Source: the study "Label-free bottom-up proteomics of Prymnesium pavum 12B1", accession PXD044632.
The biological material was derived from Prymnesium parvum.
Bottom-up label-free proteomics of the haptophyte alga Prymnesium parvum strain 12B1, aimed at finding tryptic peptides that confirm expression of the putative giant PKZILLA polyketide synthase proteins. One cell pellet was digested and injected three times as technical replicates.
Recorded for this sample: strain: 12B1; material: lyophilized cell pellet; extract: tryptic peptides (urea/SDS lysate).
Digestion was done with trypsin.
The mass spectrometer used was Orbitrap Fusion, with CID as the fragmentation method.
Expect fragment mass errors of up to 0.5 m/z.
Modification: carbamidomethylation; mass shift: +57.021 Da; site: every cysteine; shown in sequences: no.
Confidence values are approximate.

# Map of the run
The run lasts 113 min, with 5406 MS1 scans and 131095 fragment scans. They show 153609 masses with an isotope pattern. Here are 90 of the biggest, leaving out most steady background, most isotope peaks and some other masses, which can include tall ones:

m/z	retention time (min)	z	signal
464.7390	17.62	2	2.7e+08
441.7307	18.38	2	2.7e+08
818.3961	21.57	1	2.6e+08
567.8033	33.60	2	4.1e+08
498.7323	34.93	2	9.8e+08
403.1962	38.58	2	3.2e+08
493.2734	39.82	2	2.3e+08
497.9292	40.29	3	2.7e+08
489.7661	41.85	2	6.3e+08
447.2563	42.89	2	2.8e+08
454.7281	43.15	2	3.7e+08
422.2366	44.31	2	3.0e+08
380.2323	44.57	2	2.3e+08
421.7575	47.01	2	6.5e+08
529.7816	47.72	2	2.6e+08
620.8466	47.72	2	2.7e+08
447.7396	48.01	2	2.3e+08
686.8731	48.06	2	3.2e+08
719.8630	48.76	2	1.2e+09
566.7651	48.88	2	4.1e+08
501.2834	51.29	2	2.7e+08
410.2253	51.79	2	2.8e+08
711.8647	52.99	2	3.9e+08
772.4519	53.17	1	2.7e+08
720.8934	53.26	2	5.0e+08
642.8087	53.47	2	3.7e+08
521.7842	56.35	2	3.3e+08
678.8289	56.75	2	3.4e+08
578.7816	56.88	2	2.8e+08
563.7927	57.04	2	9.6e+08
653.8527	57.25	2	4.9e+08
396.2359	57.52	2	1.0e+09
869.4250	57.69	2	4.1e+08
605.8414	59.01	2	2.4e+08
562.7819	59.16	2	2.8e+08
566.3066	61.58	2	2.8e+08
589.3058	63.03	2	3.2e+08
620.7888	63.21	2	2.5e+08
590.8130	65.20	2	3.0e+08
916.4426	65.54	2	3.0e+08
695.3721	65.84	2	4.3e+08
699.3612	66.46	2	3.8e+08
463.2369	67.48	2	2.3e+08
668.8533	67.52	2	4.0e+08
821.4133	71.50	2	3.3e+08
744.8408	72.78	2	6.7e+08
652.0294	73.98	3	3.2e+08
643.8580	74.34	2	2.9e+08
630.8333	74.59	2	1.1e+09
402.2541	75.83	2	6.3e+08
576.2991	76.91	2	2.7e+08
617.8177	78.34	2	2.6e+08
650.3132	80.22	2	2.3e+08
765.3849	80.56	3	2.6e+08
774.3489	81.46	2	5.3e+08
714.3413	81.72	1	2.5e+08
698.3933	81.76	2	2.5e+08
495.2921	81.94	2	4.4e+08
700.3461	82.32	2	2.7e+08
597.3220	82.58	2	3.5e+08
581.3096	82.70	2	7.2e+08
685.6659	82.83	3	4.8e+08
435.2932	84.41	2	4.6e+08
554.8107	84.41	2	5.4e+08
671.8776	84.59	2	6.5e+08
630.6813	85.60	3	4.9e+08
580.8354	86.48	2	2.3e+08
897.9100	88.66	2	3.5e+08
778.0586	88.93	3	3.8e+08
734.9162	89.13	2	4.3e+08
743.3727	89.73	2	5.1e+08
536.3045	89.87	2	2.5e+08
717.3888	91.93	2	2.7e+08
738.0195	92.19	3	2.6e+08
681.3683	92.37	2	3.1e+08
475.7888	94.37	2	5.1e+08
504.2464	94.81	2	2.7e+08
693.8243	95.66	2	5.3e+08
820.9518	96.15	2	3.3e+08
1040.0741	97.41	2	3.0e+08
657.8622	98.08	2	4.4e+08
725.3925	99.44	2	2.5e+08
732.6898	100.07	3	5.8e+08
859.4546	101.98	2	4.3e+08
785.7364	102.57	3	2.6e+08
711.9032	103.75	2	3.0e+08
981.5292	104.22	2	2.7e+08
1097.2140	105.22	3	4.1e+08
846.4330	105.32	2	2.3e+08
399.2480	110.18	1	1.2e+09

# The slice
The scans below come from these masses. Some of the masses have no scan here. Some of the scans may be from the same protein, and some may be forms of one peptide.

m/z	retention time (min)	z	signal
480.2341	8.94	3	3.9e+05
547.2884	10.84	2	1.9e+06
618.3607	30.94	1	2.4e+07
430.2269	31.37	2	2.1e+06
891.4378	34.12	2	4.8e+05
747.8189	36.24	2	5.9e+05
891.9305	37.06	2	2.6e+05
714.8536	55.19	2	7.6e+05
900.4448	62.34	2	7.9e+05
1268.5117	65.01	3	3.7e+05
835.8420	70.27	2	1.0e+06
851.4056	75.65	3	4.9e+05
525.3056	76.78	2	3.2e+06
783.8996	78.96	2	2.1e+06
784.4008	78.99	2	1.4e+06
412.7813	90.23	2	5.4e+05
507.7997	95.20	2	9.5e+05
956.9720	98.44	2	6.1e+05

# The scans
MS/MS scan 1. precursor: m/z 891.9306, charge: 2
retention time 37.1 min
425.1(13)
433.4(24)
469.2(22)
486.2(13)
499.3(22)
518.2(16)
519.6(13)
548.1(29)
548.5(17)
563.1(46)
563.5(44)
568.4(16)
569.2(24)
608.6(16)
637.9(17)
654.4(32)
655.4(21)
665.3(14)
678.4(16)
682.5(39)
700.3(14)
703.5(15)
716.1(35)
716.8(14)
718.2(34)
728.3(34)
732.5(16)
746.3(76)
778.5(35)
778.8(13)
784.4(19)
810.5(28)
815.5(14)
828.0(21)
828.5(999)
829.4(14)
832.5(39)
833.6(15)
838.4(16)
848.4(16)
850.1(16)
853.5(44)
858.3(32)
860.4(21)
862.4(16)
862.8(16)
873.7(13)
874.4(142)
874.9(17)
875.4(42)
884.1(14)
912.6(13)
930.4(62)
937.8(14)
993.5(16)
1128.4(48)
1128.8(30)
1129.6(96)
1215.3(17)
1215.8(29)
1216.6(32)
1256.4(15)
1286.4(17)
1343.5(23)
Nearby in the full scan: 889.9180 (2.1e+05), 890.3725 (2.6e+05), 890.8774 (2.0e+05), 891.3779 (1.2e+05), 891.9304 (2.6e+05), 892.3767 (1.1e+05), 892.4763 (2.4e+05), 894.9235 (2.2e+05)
Peak labels:
469.2 → a(6)
716.1 → y(15)++
718.2 → y(7)
853.5 → b(10)
930.4 → y(9)
1128.4 → y(11)
1215.8 → y(12)
1343.5 → y(14)
Possible sequences:
1. APIASGASPTPN[Deamidated]GNSSRPT: 0.85
2. something else: 0.15
Protein: Uncharacterized protein (AB1Y20_018017, A0AB34JQK3)

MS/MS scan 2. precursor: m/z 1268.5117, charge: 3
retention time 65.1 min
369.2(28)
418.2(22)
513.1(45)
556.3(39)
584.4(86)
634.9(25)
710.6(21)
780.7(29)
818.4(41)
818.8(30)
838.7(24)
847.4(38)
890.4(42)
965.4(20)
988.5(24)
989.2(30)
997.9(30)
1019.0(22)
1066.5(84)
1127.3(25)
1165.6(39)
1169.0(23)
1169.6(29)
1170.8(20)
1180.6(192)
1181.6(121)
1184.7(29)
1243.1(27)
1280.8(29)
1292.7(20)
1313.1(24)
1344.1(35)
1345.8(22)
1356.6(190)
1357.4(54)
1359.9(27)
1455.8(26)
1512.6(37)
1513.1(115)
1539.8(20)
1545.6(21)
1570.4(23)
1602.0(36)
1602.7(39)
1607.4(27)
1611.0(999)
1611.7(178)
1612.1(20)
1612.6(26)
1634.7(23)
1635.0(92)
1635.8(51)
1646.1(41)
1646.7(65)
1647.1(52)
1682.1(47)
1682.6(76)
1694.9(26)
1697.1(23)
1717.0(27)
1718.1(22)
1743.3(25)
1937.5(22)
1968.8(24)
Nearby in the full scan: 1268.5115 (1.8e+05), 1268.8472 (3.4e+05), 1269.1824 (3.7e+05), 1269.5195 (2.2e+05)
Peak labels:
513.1 → b(6)
556.3 → a(7)
584.4 → b(7)
847.4 → y(14)++
890.4 → y(7)
1512.6 → y(26)++
1611.0 → y(28)++
1646.1 → y(29)++
1937.5 → y(16)
Possible sequences:
1. AVEAAAAPVPGAEEEDDEDEDEDEDEEGEVEEKEK: 0.60
2. something else: 0.40
Protein: Adenylate kinase (AB1Y20_008904, A0AB34K562), if the peptide is right

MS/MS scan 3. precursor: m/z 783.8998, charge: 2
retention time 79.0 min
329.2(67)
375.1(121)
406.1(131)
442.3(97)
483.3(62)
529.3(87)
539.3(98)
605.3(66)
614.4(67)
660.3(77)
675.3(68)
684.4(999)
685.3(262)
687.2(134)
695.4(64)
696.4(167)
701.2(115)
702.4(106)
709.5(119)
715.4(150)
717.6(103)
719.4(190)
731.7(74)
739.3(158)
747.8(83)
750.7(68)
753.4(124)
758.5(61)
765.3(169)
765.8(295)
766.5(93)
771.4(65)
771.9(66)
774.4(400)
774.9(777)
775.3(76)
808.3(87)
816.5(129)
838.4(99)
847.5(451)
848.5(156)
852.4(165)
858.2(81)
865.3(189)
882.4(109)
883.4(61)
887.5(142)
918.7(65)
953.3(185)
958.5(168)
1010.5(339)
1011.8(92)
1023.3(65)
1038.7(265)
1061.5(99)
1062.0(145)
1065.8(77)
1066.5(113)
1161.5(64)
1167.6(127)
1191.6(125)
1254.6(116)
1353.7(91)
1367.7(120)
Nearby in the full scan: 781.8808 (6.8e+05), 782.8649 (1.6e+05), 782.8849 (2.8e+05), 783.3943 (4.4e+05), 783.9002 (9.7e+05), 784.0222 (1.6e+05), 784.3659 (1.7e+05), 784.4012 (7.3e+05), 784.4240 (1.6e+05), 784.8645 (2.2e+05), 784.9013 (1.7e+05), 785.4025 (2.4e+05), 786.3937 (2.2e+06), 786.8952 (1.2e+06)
Peak labels:
406.1 → y(4)
483.3 → b(5)-H2O
614.4 → b(6)
675.3 → y(13)-H2O++
684.4 → y(13)++
709.5 → y(7)
774.9 → precursor-H2O++
838.4 → y(8)
858.2 → b(8)
953.3 → y(9)
1066.5 → y(10)
1161.5 → b(11)
1167.6 → y(11)
1254.6 → y(12)
1367.7 → y(13)
Possible sequences:
1. AQLSTLDEGFVGTTK: 0.99
Protein: Uncharacterized protein (AB1Y20_013683, A0AB34IFT9)

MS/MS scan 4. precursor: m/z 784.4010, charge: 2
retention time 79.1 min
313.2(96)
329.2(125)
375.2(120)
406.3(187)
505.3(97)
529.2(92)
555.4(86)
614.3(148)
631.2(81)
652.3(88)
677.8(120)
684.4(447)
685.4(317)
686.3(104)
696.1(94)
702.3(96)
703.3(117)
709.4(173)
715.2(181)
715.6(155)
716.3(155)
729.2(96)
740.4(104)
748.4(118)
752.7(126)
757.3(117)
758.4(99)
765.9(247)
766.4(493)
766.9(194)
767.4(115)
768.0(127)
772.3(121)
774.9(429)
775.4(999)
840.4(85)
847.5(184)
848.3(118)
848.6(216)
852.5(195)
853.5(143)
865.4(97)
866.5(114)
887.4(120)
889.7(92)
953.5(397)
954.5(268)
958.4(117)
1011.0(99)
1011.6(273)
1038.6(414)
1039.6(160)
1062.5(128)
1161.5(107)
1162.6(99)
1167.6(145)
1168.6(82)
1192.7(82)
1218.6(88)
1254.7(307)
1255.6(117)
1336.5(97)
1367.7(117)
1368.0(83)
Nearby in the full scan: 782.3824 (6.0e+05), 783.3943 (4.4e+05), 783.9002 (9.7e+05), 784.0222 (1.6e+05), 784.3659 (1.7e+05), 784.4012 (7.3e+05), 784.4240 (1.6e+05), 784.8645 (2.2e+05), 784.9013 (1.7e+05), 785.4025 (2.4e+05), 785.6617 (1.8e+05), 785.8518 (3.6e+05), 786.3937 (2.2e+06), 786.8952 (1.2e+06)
Peak labels:
313.2 → b(3)
406.3 → y(4)
505.3 → y(5)
614.3 → b(6)
652.3 → y(6)
684.4 → y(13)++
709.4 → y(7)
748.4 → y(14)++
774.9 → precursor-H2O++
840.4 → b(8)-H2O
953.5 → y(9)
954.5 → y(9) isotope
1062.5 → b(10)
1161.5 → b(11)
1162.6 → b(11) isotope
1167.6 → y(11)
1168.6 → y(11) isotope
1218.6 → b(12)
1254.7 → y(12)
1255.6 → y(12) isotope
1367.7 → y(13)
Possible sequences:
1. AQLSTLDEGFVGTTK isolated at M+1: 0.99
Protein: Uncharacterized protein (AB1Y20_013683, A0AB34IFT9)

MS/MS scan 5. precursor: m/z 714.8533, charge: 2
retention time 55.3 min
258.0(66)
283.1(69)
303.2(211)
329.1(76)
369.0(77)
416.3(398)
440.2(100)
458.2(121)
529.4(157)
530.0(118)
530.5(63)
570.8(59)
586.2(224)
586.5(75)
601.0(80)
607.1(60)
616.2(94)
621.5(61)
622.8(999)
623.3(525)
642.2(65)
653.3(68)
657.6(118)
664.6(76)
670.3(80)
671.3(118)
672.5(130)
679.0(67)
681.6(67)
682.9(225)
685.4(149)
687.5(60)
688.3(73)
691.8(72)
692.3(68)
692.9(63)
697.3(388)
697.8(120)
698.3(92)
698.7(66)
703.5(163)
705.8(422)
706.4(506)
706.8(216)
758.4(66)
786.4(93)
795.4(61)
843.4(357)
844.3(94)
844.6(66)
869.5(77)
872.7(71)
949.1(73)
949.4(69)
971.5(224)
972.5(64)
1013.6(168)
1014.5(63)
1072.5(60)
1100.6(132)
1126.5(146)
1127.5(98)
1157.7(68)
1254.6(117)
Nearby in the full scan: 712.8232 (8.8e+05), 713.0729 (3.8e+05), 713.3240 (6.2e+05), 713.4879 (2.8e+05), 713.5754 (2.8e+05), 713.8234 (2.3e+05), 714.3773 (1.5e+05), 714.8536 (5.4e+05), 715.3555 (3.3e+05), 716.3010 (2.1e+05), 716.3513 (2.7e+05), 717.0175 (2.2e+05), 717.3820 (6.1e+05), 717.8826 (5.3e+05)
Peak labels:
303.2 → y(2)
329.1 → b(4)
416.3 → y(3)
440.2 → b(5)-H2O
458.2 → b(5)
529.4 → y(4)
586.2 → b(6)
657.6 → y(5)
670.3 → y(12)-H2O++
705.8 → precursor-H2O++
786.4 → y(6)
843.4 → y(7)
844.3 → y(7) isotope
971.5 → y(8)
972.5 → y(8) isotope
1013.6 → b(10)
1014.5 → b(10) isotope
1100.6 → y(9)
1126.5 → b(11)
1127.5 → b(11) isotope
1254.6 → b(12)
Possible sequences:
1. AGEAEQGEQLLQR: 0.99
Protein: PROP1-like PPR domain-containing protein (AB1Y20_000474, A0AB34K505)

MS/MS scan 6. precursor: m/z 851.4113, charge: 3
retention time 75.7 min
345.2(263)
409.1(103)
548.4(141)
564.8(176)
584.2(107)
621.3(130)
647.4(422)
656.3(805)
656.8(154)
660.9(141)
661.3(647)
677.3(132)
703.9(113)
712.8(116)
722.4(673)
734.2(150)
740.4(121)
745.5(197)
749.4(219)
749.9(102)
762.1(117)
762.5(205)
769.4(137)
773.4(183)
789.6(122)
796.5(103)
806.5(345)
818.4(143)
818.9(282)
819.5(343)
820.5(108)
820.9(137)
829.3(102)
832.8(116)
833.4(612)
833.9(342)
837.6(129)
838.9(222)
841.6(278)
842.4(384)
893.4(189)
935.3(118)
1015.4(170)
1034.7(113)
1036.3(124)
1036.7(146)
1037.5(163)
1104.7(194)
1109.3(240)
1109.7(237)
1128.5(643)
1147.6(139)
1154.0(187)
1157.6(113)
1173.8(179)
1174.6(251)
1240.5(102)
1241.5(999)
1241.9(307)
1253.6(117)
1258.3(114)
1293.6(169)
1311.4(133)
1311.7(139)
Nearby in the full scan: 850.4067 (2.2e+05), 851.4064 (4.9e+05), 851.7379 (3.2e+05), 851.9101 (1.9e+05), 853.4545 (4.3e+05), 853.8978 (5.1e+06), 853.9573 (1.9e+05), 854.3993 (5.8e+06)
Peak labels: none
Possible sequences: not identified

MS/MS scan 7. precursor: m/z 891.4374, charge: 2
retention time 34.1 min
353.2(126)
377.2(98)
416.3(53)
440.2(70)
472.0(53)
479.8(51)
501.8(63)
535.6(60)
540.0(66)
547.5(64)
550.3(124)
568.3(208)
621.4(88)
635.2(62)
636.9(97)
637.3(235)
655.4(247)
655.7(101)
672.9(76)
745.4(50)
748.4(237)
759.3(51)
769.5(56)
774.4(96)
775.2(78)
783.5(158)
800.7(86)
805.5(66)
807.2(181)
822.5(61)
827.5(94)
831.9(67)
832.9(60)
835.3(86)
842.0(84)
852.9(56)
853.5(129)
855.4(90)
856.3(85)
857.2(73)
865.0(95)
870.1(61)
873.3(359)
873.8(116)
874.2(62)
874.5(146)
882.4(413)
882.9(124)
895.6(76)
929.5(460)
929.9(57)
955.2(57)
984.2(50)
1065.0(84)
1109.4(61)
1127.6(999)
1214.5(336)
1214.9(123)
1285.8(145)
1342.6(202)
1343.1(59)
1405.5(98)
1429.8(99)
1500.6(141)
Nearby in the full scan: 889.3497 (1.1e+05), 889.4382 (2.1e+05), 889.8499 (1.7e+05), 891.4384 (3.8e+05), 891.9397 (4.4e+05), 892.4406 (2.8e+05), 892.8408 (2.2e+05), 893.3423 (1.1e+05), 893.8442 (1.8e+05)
Peak labels:
353.2 → b(4)
440.2 → b(5)
547.5 → y(5)
550.3 → b(7)-H2O
568.3 → b(7)
637.3 → b(8)-H2O
655.4 → b(8)
783.5 → b(17)++
853.5 → b(10)
882.4 → precursor-H2O++
929.5 → y(9)
1127.6 → y(11)
1214.5 → y(12)
1285.8 → y(13)
1342.6 → y(14)
1429.8 → y(15)
1500.6 → y(16)
Possible sequences:
1. APIASGASPTPNGNSSRPT: 0.99
Protein: Uncharacterized protein (AB1Y20_018017, A0AB34JQK3)

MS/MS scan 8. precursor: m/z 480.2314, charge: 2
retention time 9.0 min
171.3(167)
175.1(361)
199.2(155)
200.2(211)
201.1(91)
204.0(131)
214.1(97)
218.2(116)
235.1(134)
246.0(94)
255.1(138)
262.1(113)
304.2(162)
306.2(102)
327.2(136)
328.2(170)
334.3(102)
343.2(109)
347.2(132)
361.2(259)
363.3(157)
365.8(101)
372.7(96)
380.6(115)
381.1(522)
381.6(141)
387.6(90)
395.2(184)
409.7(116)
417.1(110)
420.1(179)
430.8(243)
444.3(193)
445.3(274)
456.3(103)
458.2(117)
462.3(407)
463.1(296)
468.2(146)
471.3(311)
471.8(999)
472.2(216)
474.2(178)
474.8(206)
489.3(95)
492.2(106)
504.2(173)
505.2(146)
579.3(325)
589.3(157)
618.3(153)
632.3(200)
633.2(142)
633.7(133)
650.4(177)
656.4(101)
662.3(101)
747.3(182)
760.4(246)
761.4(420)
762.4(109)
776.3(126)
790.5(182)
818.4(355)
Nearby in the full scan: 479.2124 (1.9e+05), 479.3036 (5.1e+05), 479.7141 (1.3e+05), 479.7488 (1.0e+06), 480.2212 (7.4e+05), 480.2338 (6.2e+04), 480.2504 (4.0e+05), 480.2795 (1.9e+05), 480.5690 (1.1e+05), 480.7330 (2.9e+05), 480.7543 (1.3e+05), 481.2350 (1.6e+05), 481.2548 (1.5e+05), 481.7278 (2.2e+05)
Peak labels: none
Possible sequences: unidentified

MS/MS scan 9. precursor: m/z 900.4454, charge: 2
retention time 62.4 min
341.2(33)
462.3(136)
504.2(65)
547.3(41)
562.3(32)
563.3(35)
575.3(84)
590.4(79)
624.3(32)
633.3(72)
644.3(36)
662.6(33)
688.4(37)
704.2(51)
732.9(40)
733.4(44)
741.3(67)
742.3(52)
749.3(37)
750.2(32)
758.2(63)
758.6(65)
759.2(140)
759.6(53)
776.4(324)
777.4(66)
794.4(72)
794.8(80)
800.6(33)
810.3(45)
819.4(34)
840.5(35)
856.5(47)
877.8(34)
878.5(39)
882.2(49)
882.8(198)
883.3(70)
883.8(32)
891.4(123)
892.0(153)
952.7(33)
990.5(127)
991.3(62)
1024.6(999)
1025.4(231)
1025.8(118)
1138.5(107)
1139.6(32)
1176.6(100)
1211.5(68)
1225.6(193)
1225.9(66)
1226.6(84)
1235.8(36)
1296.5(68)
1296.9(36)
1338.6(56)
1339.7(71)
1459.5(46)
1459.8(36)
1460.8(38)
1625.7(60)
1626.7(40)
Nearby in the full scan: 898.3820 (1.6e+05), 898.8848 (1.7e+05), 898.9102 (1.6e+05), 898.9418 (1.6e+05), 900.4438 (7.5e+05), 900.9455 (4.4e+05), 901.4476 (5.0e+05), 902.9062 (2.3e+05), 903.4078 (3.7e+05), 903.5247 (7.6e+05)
Peak labels:
341.2 → b(3)
462.3 → y(4)
504.2 → b(4)
547.3 → a(5)
575.3 → b(5)
590.4 → y(5)
644.3 → b(6)-H2O
759.2 → b(7)-NH3
776.4 → b(7)
777.4 → b(7) isotope
794.8 → y(14)++
840.5 → y(7)
856.5 → b(8)-NH3
891.4 → precursor-H2O++
1024.6 → y(9)
1025.4 → y(9) isotope
1138.5 → y(10)
1139.6 → y(10) isotope
1225.6 → y(11)
1296.5 → y(12)
1338.6 → b(12)
1459.8 → y(13)
1460.8 → y(13) isotope
1625.7 → b(15)
1626.7 → b(15) isotope
Possible sequences:
1. VLQYASNPSSYQSTVR: 0.99
Protein: Uncharacterized protein (AB1Y20_010747, A0AB34ISD4)

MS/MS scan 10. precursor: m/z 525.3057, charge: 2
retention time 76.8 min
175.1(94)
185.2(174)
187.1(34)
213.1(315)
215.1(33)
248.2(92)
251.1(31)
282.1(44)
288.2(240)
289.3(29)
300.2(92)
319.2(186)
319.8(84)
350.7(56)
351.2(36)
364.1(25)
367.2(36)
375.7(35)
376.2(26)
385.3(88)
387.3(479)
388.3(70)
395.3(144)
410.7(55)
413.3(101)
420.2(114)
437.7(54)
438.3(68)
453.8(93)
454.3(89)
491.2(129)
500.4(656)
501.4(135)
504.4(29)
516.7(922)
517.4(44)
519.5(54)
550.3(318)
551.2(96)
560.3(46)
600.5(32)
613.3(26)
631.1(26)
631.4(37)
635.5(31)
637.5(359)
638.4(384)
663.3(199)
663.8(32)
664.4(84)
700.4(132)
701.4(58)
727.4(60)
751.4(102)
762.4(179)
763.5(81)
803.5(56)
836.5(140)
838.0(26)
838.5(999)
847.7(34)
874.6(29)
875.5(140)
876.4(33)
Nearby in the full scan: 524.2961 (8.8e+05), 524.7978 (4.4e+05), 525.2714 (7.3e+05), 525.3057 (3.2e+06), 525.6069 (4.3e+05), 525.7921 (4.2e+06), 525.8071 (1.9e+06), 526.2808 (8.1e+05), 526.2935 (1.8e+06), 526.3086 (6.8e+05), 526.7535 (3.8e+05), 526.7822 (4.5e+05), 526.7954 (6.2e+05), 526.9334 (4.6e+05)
Peak labels:
175.1 → y(1)
213.1 → b(2)-H2O
387.3 → b(3)
388.3 → b(3) isotope
420.2 → y(3)-NH3
500.4 → b(4)
501.4 → b(4) isotope
550.3 → y(4)
551.2 → y(4) isotope
613.3 → b(5)
663.3 → y(5)
875.5 → b(7)
876.4 → b(7) isotope
Possible sequences:
1. TERLLVYR: 0.45
2. something else: 0.55
Protein: Uncharacterized protein (AB1Y20_007071, A0AB34J2L3), if the peptide is right

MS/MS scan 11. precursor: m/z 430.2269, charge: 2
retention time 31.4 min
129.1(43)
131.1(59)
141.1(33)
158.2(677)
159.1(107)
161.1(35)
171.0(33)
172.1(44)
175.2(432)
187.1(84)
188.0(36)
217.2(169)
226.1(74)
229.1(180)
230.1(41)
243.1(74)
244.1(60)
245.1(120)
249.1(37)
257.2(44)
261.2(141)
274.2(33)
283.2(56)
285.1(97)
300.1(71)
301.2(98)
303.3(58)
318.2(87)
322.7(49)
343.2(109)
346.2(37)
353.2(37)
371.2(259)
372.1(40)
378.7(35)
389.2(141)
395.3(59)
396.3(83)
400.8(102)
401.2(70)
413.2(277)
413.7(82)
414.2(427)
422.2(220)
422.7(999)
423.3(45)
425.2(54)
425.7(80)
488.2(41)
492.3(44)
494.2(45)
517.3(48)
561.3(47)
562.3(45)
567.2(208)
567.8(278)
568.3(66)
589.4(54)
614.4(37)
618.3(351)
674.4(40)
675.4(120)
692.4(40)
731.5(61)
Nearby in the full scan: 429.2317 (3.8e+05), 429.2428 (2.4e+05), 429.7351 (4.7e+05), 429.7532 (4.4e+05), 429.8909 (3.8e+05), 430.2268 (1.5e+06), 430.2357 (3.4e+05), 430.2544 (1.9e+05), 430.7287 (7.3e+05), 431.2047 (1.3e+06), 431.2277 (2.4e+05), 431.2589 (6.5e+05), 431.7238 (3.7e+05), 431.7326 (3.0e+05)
Peak labels: none
Possible sequences: no confident match

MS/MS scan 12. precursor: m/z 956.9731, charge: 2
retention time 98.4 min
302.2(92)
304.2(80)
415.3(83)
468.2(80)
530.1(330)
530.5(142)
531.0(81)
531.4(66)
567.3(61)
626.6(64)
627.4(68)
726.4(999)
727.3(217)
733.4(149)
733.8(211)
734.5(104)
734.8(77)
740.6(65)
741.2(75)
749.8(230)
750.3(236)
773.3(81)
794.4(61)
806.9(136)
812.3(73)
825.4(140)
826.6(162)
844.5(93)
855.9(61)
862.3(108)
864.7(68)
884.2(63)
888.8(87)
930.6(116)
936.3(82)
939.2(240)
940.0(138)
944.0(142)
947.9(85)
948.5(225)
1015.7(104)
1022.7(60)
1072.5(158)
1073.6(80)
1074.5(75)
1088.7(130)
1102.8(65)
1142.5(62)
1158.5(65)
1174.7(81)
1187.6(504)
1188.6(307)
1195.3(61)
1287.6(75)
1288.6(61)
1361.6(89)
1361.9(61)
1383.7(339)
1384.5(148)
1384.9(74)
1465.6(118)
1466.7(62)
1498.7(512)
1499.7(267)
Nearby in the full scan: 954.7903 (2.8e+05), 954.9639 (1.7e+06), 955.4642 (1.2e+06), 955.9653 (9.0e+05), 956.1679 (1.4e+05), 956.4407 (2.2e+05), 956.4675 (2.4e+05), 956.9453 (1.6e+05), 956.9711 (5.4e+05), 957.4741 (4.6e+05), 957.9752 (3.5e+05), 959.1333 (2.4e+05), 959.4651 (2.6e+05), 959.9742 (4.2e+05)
Peak labels:
302.2 → b(3)
304.2 → y(2)
415.3 → b(4)
530.1 → y(4)
626.6 → b(6)
726.4 → y(6)
727.3 → y(6) isotope
750.3 → y(13)++
794.4 → b(8)-H2O
812.3 → b(8)
825.4 → y(7)
947.9 → precursor-H2O++
1088.7 → b(10)
1187.6 → b(11)
1188.6 → b(11) isotope
1287.6 → y(11)
1288.6 → y(11) isotope
1383.7 → b(13)
1384.5 → b(13) isotope
1498.7 → y(13)
1499.7 → y(13) isotope
Possible sequences:
1. VMALPNGEFEVPVPEER: 0.99
Protein: Uncharacterized protein (AB1Y20_013683, A0AB34IFT9)

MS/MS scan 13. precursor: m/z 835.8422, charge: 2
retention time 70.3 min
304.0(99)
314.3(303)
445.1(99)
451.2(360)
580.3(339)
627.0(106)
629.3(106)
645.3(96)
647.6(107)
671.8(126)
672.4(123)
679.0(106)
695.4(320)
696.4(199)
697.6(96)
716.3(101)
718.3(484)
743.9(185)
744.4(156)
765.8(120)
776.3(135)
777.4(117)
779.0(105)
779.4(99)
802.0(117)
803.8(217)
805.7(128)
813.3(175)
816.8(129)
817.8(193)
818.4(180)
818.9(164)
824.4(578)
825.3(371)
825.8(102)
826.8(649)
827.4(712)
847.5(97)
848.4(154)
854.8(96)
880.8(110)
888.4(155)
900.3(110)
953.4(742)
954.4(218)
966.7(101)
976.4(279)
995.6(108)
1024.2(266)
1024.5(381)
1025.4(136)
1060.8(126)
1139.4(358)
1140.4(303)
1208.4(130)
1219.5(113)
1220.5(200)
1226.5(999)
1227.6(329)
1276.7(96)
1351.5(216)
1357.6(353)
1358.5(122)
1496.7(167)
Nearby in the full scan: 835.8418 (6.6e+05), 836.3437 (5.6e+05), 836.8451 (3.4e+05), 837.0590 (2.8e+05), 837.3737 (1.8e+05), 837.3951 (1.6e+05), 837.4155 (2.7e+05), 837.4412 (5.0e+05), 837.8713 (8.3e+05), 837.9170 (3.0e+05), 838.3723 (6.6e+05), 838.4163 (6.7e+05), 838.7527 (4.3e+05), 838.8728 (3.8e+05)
Peak labels:
314.3 → b(3)
445.1 → b(4)
451.2 → y(3)
580.3 → y(4)
629.3 → b(6)-H2O
695.4 → y(5)
718.3 → b(7)
743.9 → y(12)++
779.4 → y(13)++
824.4 → y(6)
825.3 → y(6) isotope
826.8 → precursor-H2O++
847.5 → b(8)
953.4 → y(7)
954.4 → y(7) isotope
976.4 → b(9)
1024.5 → y(8)
1025.4 → y(8) isotope
1139.4 → y(9)
1140.4 → y(9) isotope
1220.5 → b(11)
1226.5 → y(10)
1227.6 → y(10) isotope
1357.6 → y(11)
1358.5 → y(11) isotope
1496.7 → b(13)
Possible sequences:
1. LAEMSDAEEDEFER: 0.99
Protein: Uncharacterized protein (AB1Y20_013683, A0AB34IFT9)

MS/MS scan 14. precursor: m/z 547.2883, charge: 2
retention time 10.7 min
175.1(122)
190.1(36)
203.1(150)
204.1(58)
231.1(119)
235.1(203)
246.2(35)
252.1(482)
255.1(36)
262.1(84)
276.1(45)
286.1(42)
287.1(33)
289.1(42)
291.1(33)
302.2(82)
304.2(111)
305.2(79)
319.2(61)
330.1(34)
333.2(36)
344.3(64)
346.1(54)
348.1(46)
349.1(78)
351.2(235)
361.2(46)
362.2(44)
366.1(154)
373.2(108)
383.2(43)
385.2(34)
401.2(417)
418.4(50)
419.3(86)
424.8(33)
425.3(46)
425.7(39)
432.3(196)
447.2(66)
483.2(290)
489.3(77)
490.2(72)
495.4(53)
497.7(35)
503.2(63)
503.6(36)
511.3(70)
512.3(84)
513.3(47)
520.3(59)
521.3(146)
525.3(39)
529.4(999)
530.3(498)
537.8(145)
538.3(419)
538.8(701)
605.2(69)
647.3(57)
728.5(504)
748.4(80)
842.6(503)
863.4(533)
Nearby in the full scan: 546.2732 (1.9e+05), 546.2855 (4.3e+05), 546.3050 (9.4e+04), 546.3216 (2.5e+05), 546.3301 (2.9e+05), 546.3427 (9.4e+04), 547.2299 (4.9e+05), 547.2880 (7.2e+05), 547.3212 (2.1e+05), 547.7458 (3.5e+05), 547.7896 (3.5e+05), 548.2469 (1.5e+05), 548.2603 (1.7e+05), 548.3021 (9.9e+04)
Peak labels:
235.1 → b(2)-NH3
252.1 → b(2)
348.1 → b(3)-H2O
349.1 → b(3)-NH3
366.1 → b(3)
447.2 → y(5)
538.3 → precursor-H2O++
647.3 → b(6)
728.5 → y(8)
842.6 → y(9)
Possible sequences:
1. NHNPAIATAGK: 0.98
Protein: 3-oxoacid CoA-transferase (AB1Y20_008429, A0AB34IT38)

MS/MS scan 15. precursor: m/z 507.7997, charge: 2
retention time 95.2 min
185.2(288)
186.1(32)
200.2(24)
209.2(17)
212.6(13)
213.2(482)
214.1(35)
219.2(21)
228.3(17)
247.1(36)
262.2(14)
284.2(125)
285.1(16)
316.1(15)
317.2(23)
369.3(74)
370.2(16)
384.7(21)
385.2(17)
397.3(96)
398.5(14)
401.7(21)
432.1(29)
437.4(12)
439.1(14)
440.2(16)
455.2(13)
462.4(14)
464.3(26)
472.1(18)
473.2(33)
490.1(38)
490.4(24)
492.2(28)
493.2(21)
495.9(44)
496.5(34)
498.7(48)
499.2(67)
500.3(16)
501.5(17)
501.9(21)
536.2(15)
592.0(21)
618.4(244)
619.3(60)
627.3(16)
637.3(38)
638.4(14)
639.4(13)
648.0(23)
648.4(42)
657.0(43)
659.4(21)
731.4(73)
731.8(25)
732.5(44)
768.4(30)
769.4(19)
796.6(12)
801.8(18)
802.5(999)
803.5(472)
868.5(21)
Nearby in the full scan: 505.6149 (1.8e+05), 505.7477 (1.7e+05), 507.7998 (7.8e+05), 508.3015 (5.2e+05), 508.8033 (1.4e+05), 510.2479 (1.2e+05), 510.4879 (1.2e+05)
Peak labels:
185.2 → a(2)
213.2 → b(2)
284.2 → b(3)
317.2 → y(3)
369.3 → a(4)
397.3 → b(4)
401.7 → y(7)++
432.1 → y(4)
618.4 → y(5)
619.3 → y(5) isotope
731.4 → y(6)
802.5 → y(7)
803.5 → y(7) isotope
868.5 → b(8)
Possible sequences:
1. LVALWDGLK: 0.99
Protein: Adenylate kinase (AB1Y20_008904, A0AB34K562)

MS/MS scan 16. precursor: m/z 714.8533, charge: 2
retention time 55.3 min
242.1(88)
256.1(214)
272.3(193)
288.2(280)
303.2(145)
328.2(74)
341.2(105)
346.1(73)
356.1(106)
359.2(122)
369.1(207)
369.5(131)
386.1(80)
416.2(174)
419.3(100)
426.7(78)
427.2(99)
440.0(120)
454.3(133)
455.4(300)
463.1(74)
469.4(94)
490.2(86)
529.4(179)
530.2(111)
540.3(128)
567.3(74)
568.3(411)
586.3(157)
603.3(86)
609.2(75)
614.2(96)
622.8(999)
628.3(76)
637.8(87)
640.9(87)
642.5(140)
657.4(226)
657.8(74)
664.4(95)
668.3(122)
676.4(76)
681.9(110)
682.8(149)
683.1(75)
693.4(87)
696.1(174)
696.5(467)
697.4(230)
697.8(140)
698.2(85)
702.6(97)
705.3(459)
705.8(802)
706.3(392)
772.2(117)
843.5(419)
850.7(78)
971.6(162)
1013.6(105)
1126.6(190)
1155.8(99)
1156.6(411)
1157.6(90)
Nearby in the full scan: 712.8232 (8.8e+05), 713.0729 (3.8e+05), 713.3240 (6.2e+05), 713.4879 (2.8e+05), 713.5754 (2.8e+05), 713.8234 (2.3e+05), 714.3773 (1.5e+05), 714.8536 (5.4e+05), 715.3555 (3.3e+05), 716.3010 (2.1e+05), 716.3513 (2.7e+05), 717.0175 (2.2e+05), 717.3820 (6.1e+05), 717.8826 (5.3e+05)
The same precursor as scan 5 and at about the same time. Recurring here: that scan's b(10), b(11), y(2), y(3), y(4), y(5), y(7) and y(8).
Peak labels:
303.2 → y(2)
416.2 → y(3)
529.4 → y(4)
568.3 → b(6)-H2O
586.3 → b(6)
657.4 → y(5)
705.8 → precursor-H2O++
843.5 → y(7)
971.6 → y(8)
1013.6 → b(10)
1126.6 → b(11)
Possible sequences:
1. AGEAEQGEQLLQR: 0.99
Protein: PROP1-like PPR domain-containing protein (AB1Y20_000474, A0AB34K505)

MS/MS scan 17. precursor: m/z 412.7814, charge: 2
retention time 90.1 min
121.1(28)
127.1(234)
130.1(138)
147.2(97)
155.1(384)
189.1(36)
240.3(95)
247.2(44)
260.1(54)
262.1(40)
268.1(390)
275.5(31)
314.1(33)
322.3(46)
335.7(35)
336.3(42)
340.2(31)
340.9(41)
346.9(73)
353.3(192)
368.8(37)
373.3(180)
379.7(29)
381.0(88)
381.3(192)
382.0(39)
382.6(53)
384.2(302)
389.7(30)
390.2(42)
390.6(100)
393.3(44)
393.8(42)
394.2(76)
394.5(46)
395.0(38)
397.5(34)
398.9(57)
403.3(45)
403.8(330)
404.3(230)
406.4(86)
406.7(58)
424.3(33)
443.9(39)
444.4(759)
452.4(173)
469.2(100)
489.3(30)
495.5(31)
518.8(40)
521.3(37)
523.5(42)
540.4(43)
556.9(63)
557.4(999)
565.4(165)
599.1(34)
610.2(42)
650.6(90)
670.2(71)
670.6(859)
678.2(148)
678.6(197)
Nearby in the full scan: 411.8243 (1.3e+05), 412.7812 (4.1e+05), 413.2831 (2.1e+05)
Peak labels:
127.1 → a(2)
130.1 → y(1)-NH3
147.2 → y(1)
155.1 → b(2)
240.3 → a(3)
260.1 → y(2)
268.1 → b(3)
353.3 → a(4)
373.3 → y(3)
381.3 → b(4)
384.2 → y(7)++
403.8 → precursor-H2O++
444.4 → y(4)
452.4 → b(5)
540.4 → y(5)-NH3
557.4 → y(5)
565.4 → b(6)
670.6 → y(6)
678.6 → b(7)
Possible sequences:
1. GPLLALLK: 0.99
Protein: Uncharacterized protein (AB1Y20_013683, A0AB34IFT9)

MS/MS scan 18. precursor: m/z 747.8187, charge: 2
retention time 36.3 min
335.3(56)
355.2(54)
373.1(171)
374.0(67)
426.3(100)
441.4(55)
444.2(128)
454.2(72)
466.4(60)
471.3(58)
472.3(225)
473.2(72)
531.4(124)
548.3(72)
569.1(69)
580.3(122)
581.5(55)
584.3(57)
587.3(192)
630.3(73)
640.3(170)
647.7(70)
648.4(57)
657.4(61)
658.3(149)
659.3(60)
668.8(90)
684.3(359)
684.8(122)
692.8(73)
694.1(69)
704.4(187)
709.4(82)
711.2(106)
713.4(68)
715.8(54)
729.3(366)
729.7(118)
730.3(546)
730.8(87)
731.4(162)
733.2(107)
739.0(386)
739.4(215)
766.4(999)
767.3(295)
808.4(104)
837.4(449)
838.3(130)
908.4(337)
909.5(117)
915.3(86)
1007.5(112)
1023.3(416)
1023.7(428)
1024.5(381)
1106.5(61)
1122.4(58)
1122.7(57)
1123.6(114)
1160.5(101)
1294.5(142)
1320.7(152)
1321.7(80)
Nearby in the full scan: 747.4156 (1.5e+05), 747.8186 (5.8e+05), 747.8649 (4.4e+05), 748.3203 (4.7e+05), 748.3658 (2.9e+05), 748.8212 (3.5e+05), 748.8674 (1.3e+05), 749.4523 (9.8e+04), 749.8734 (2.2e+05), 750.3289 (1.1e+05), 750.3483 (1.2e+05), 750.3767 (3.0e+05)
Peak labels:
335.3 → y(3)
355.2 → b(4)-H2O
373.1 → b(4)
444.2 → a(5)
454.2 → b(5)-H2O
466.4 → y(4)
472.3 → b(5)
473.2 → b(5) isotope
569.1 → b(6)-H2O
580.3 → y(5)
581.5 → y(5) isotope
587.3 → b(6)
630.3 → a(7)
640.3 → b(7)-H2O
658.3 → b(7)
659.3 → b(7) isotope
709.4 → y(6)
711.2 → b(8)-H2O
729.3 → b(8)
739.0 → precursor-H2O++
766.4 → y(7)
767.3 → y(7) isotope
837.4 → y(8)
838.3 → y(8) isotope
908.4 → y(9)
909.5 → y(9) isotope
915.3 → b(10)
1023.7 → y(10)
1160.5 → b(12)
1294.5 → y(13)
Possible sequences:
1. AEGDVDAAGENMTSK: 0.99
Protein: Adenylate kinase (AB1Y20_008904, A0AB34K562)

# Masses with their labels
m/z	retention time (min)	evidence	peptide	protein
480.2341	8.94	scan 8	unknown	-
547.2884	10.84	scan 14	NHNPAIATAGK	3-oxoacid CoA-transferase (A0AB34IT38)
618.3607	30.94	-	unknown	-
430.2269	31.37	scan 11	unknown	-
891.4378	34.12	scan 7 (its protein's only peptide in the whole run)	APIASGASPTPNGNSSRPT	Uncharacterized protein (A0AB34JQK3) (rests on one peptide)
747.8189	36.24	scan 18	AEGDVDAAGENMTSK	Adenylate kinase (A0AB34K562)
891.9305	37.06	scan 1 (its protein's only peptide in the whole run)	APIASGASPTPN[Deamidated]GNSSRPT	Uncharacterized protein (A0AB34JQK3) (rests on one peptide)
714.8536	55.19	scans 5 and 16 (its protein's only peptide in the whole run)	AGEAEQGEQLLQR	PROP1-like PPR domain-containing protein (A0AB34K505) (rests on one peptide)
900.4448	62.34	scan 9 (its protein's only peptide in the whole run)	VLQYASNPSSYQSTVR	Uncharacterized protein (A0AB34ISD4) (rests on one peptide)
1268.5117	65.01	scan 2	AVEAAAAPVPGAEEEDDEDEDEDEDEEGEVEEKEK (uncertain)	Adenylate kinase (A0AB34K562), if the peptide is right
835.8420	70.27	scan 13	LAEMSDAEEDEFER	Uncharacterized protein (A0AB34IFT9)
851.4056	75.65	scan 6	unknown	-
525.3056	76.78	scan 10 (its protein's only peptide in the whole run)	TERLLVYR (only a guess)	Uncharacterized protein (A0AB34J2L3), if the peptide is right (rests on one peptide)
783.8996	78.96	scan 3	AQLSTLDEGFVGTTK	Uncharacterized protein (A0AB34IFT9)
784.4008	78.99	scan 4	AQLSTLDEGFVGTTK isolated at M+1	Uncharacterized protein (A0AB34IFT9)
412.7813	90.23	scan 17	GPLLALLK	Uncharacterized protein (A0AB34IFT9)
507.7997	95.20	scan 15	LVALWDGLK	Adenylate kinase (A0AB34K562)
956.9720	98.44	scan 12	VMALPNGEFEVPVPEER	Uncharacterized protein (A0AB34IFT9)

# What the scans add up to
- Scans 3, 4, 12, 13 and 17: 4 peptides of Uncharacterized protein (AB1Y20_013683, A0AB34IFT9). These scans cover residues 85-98, 136-152, 162-176 and 220-227 of its 297 residues.
- Scans 15 and 18: 2 peptides of Adenylate kinase (AB1Y20_008904, A0AB34K562). These scans cover residues 2106-2120 and 2130-2138 of its 2154 residues. Scan 2 may belong here too.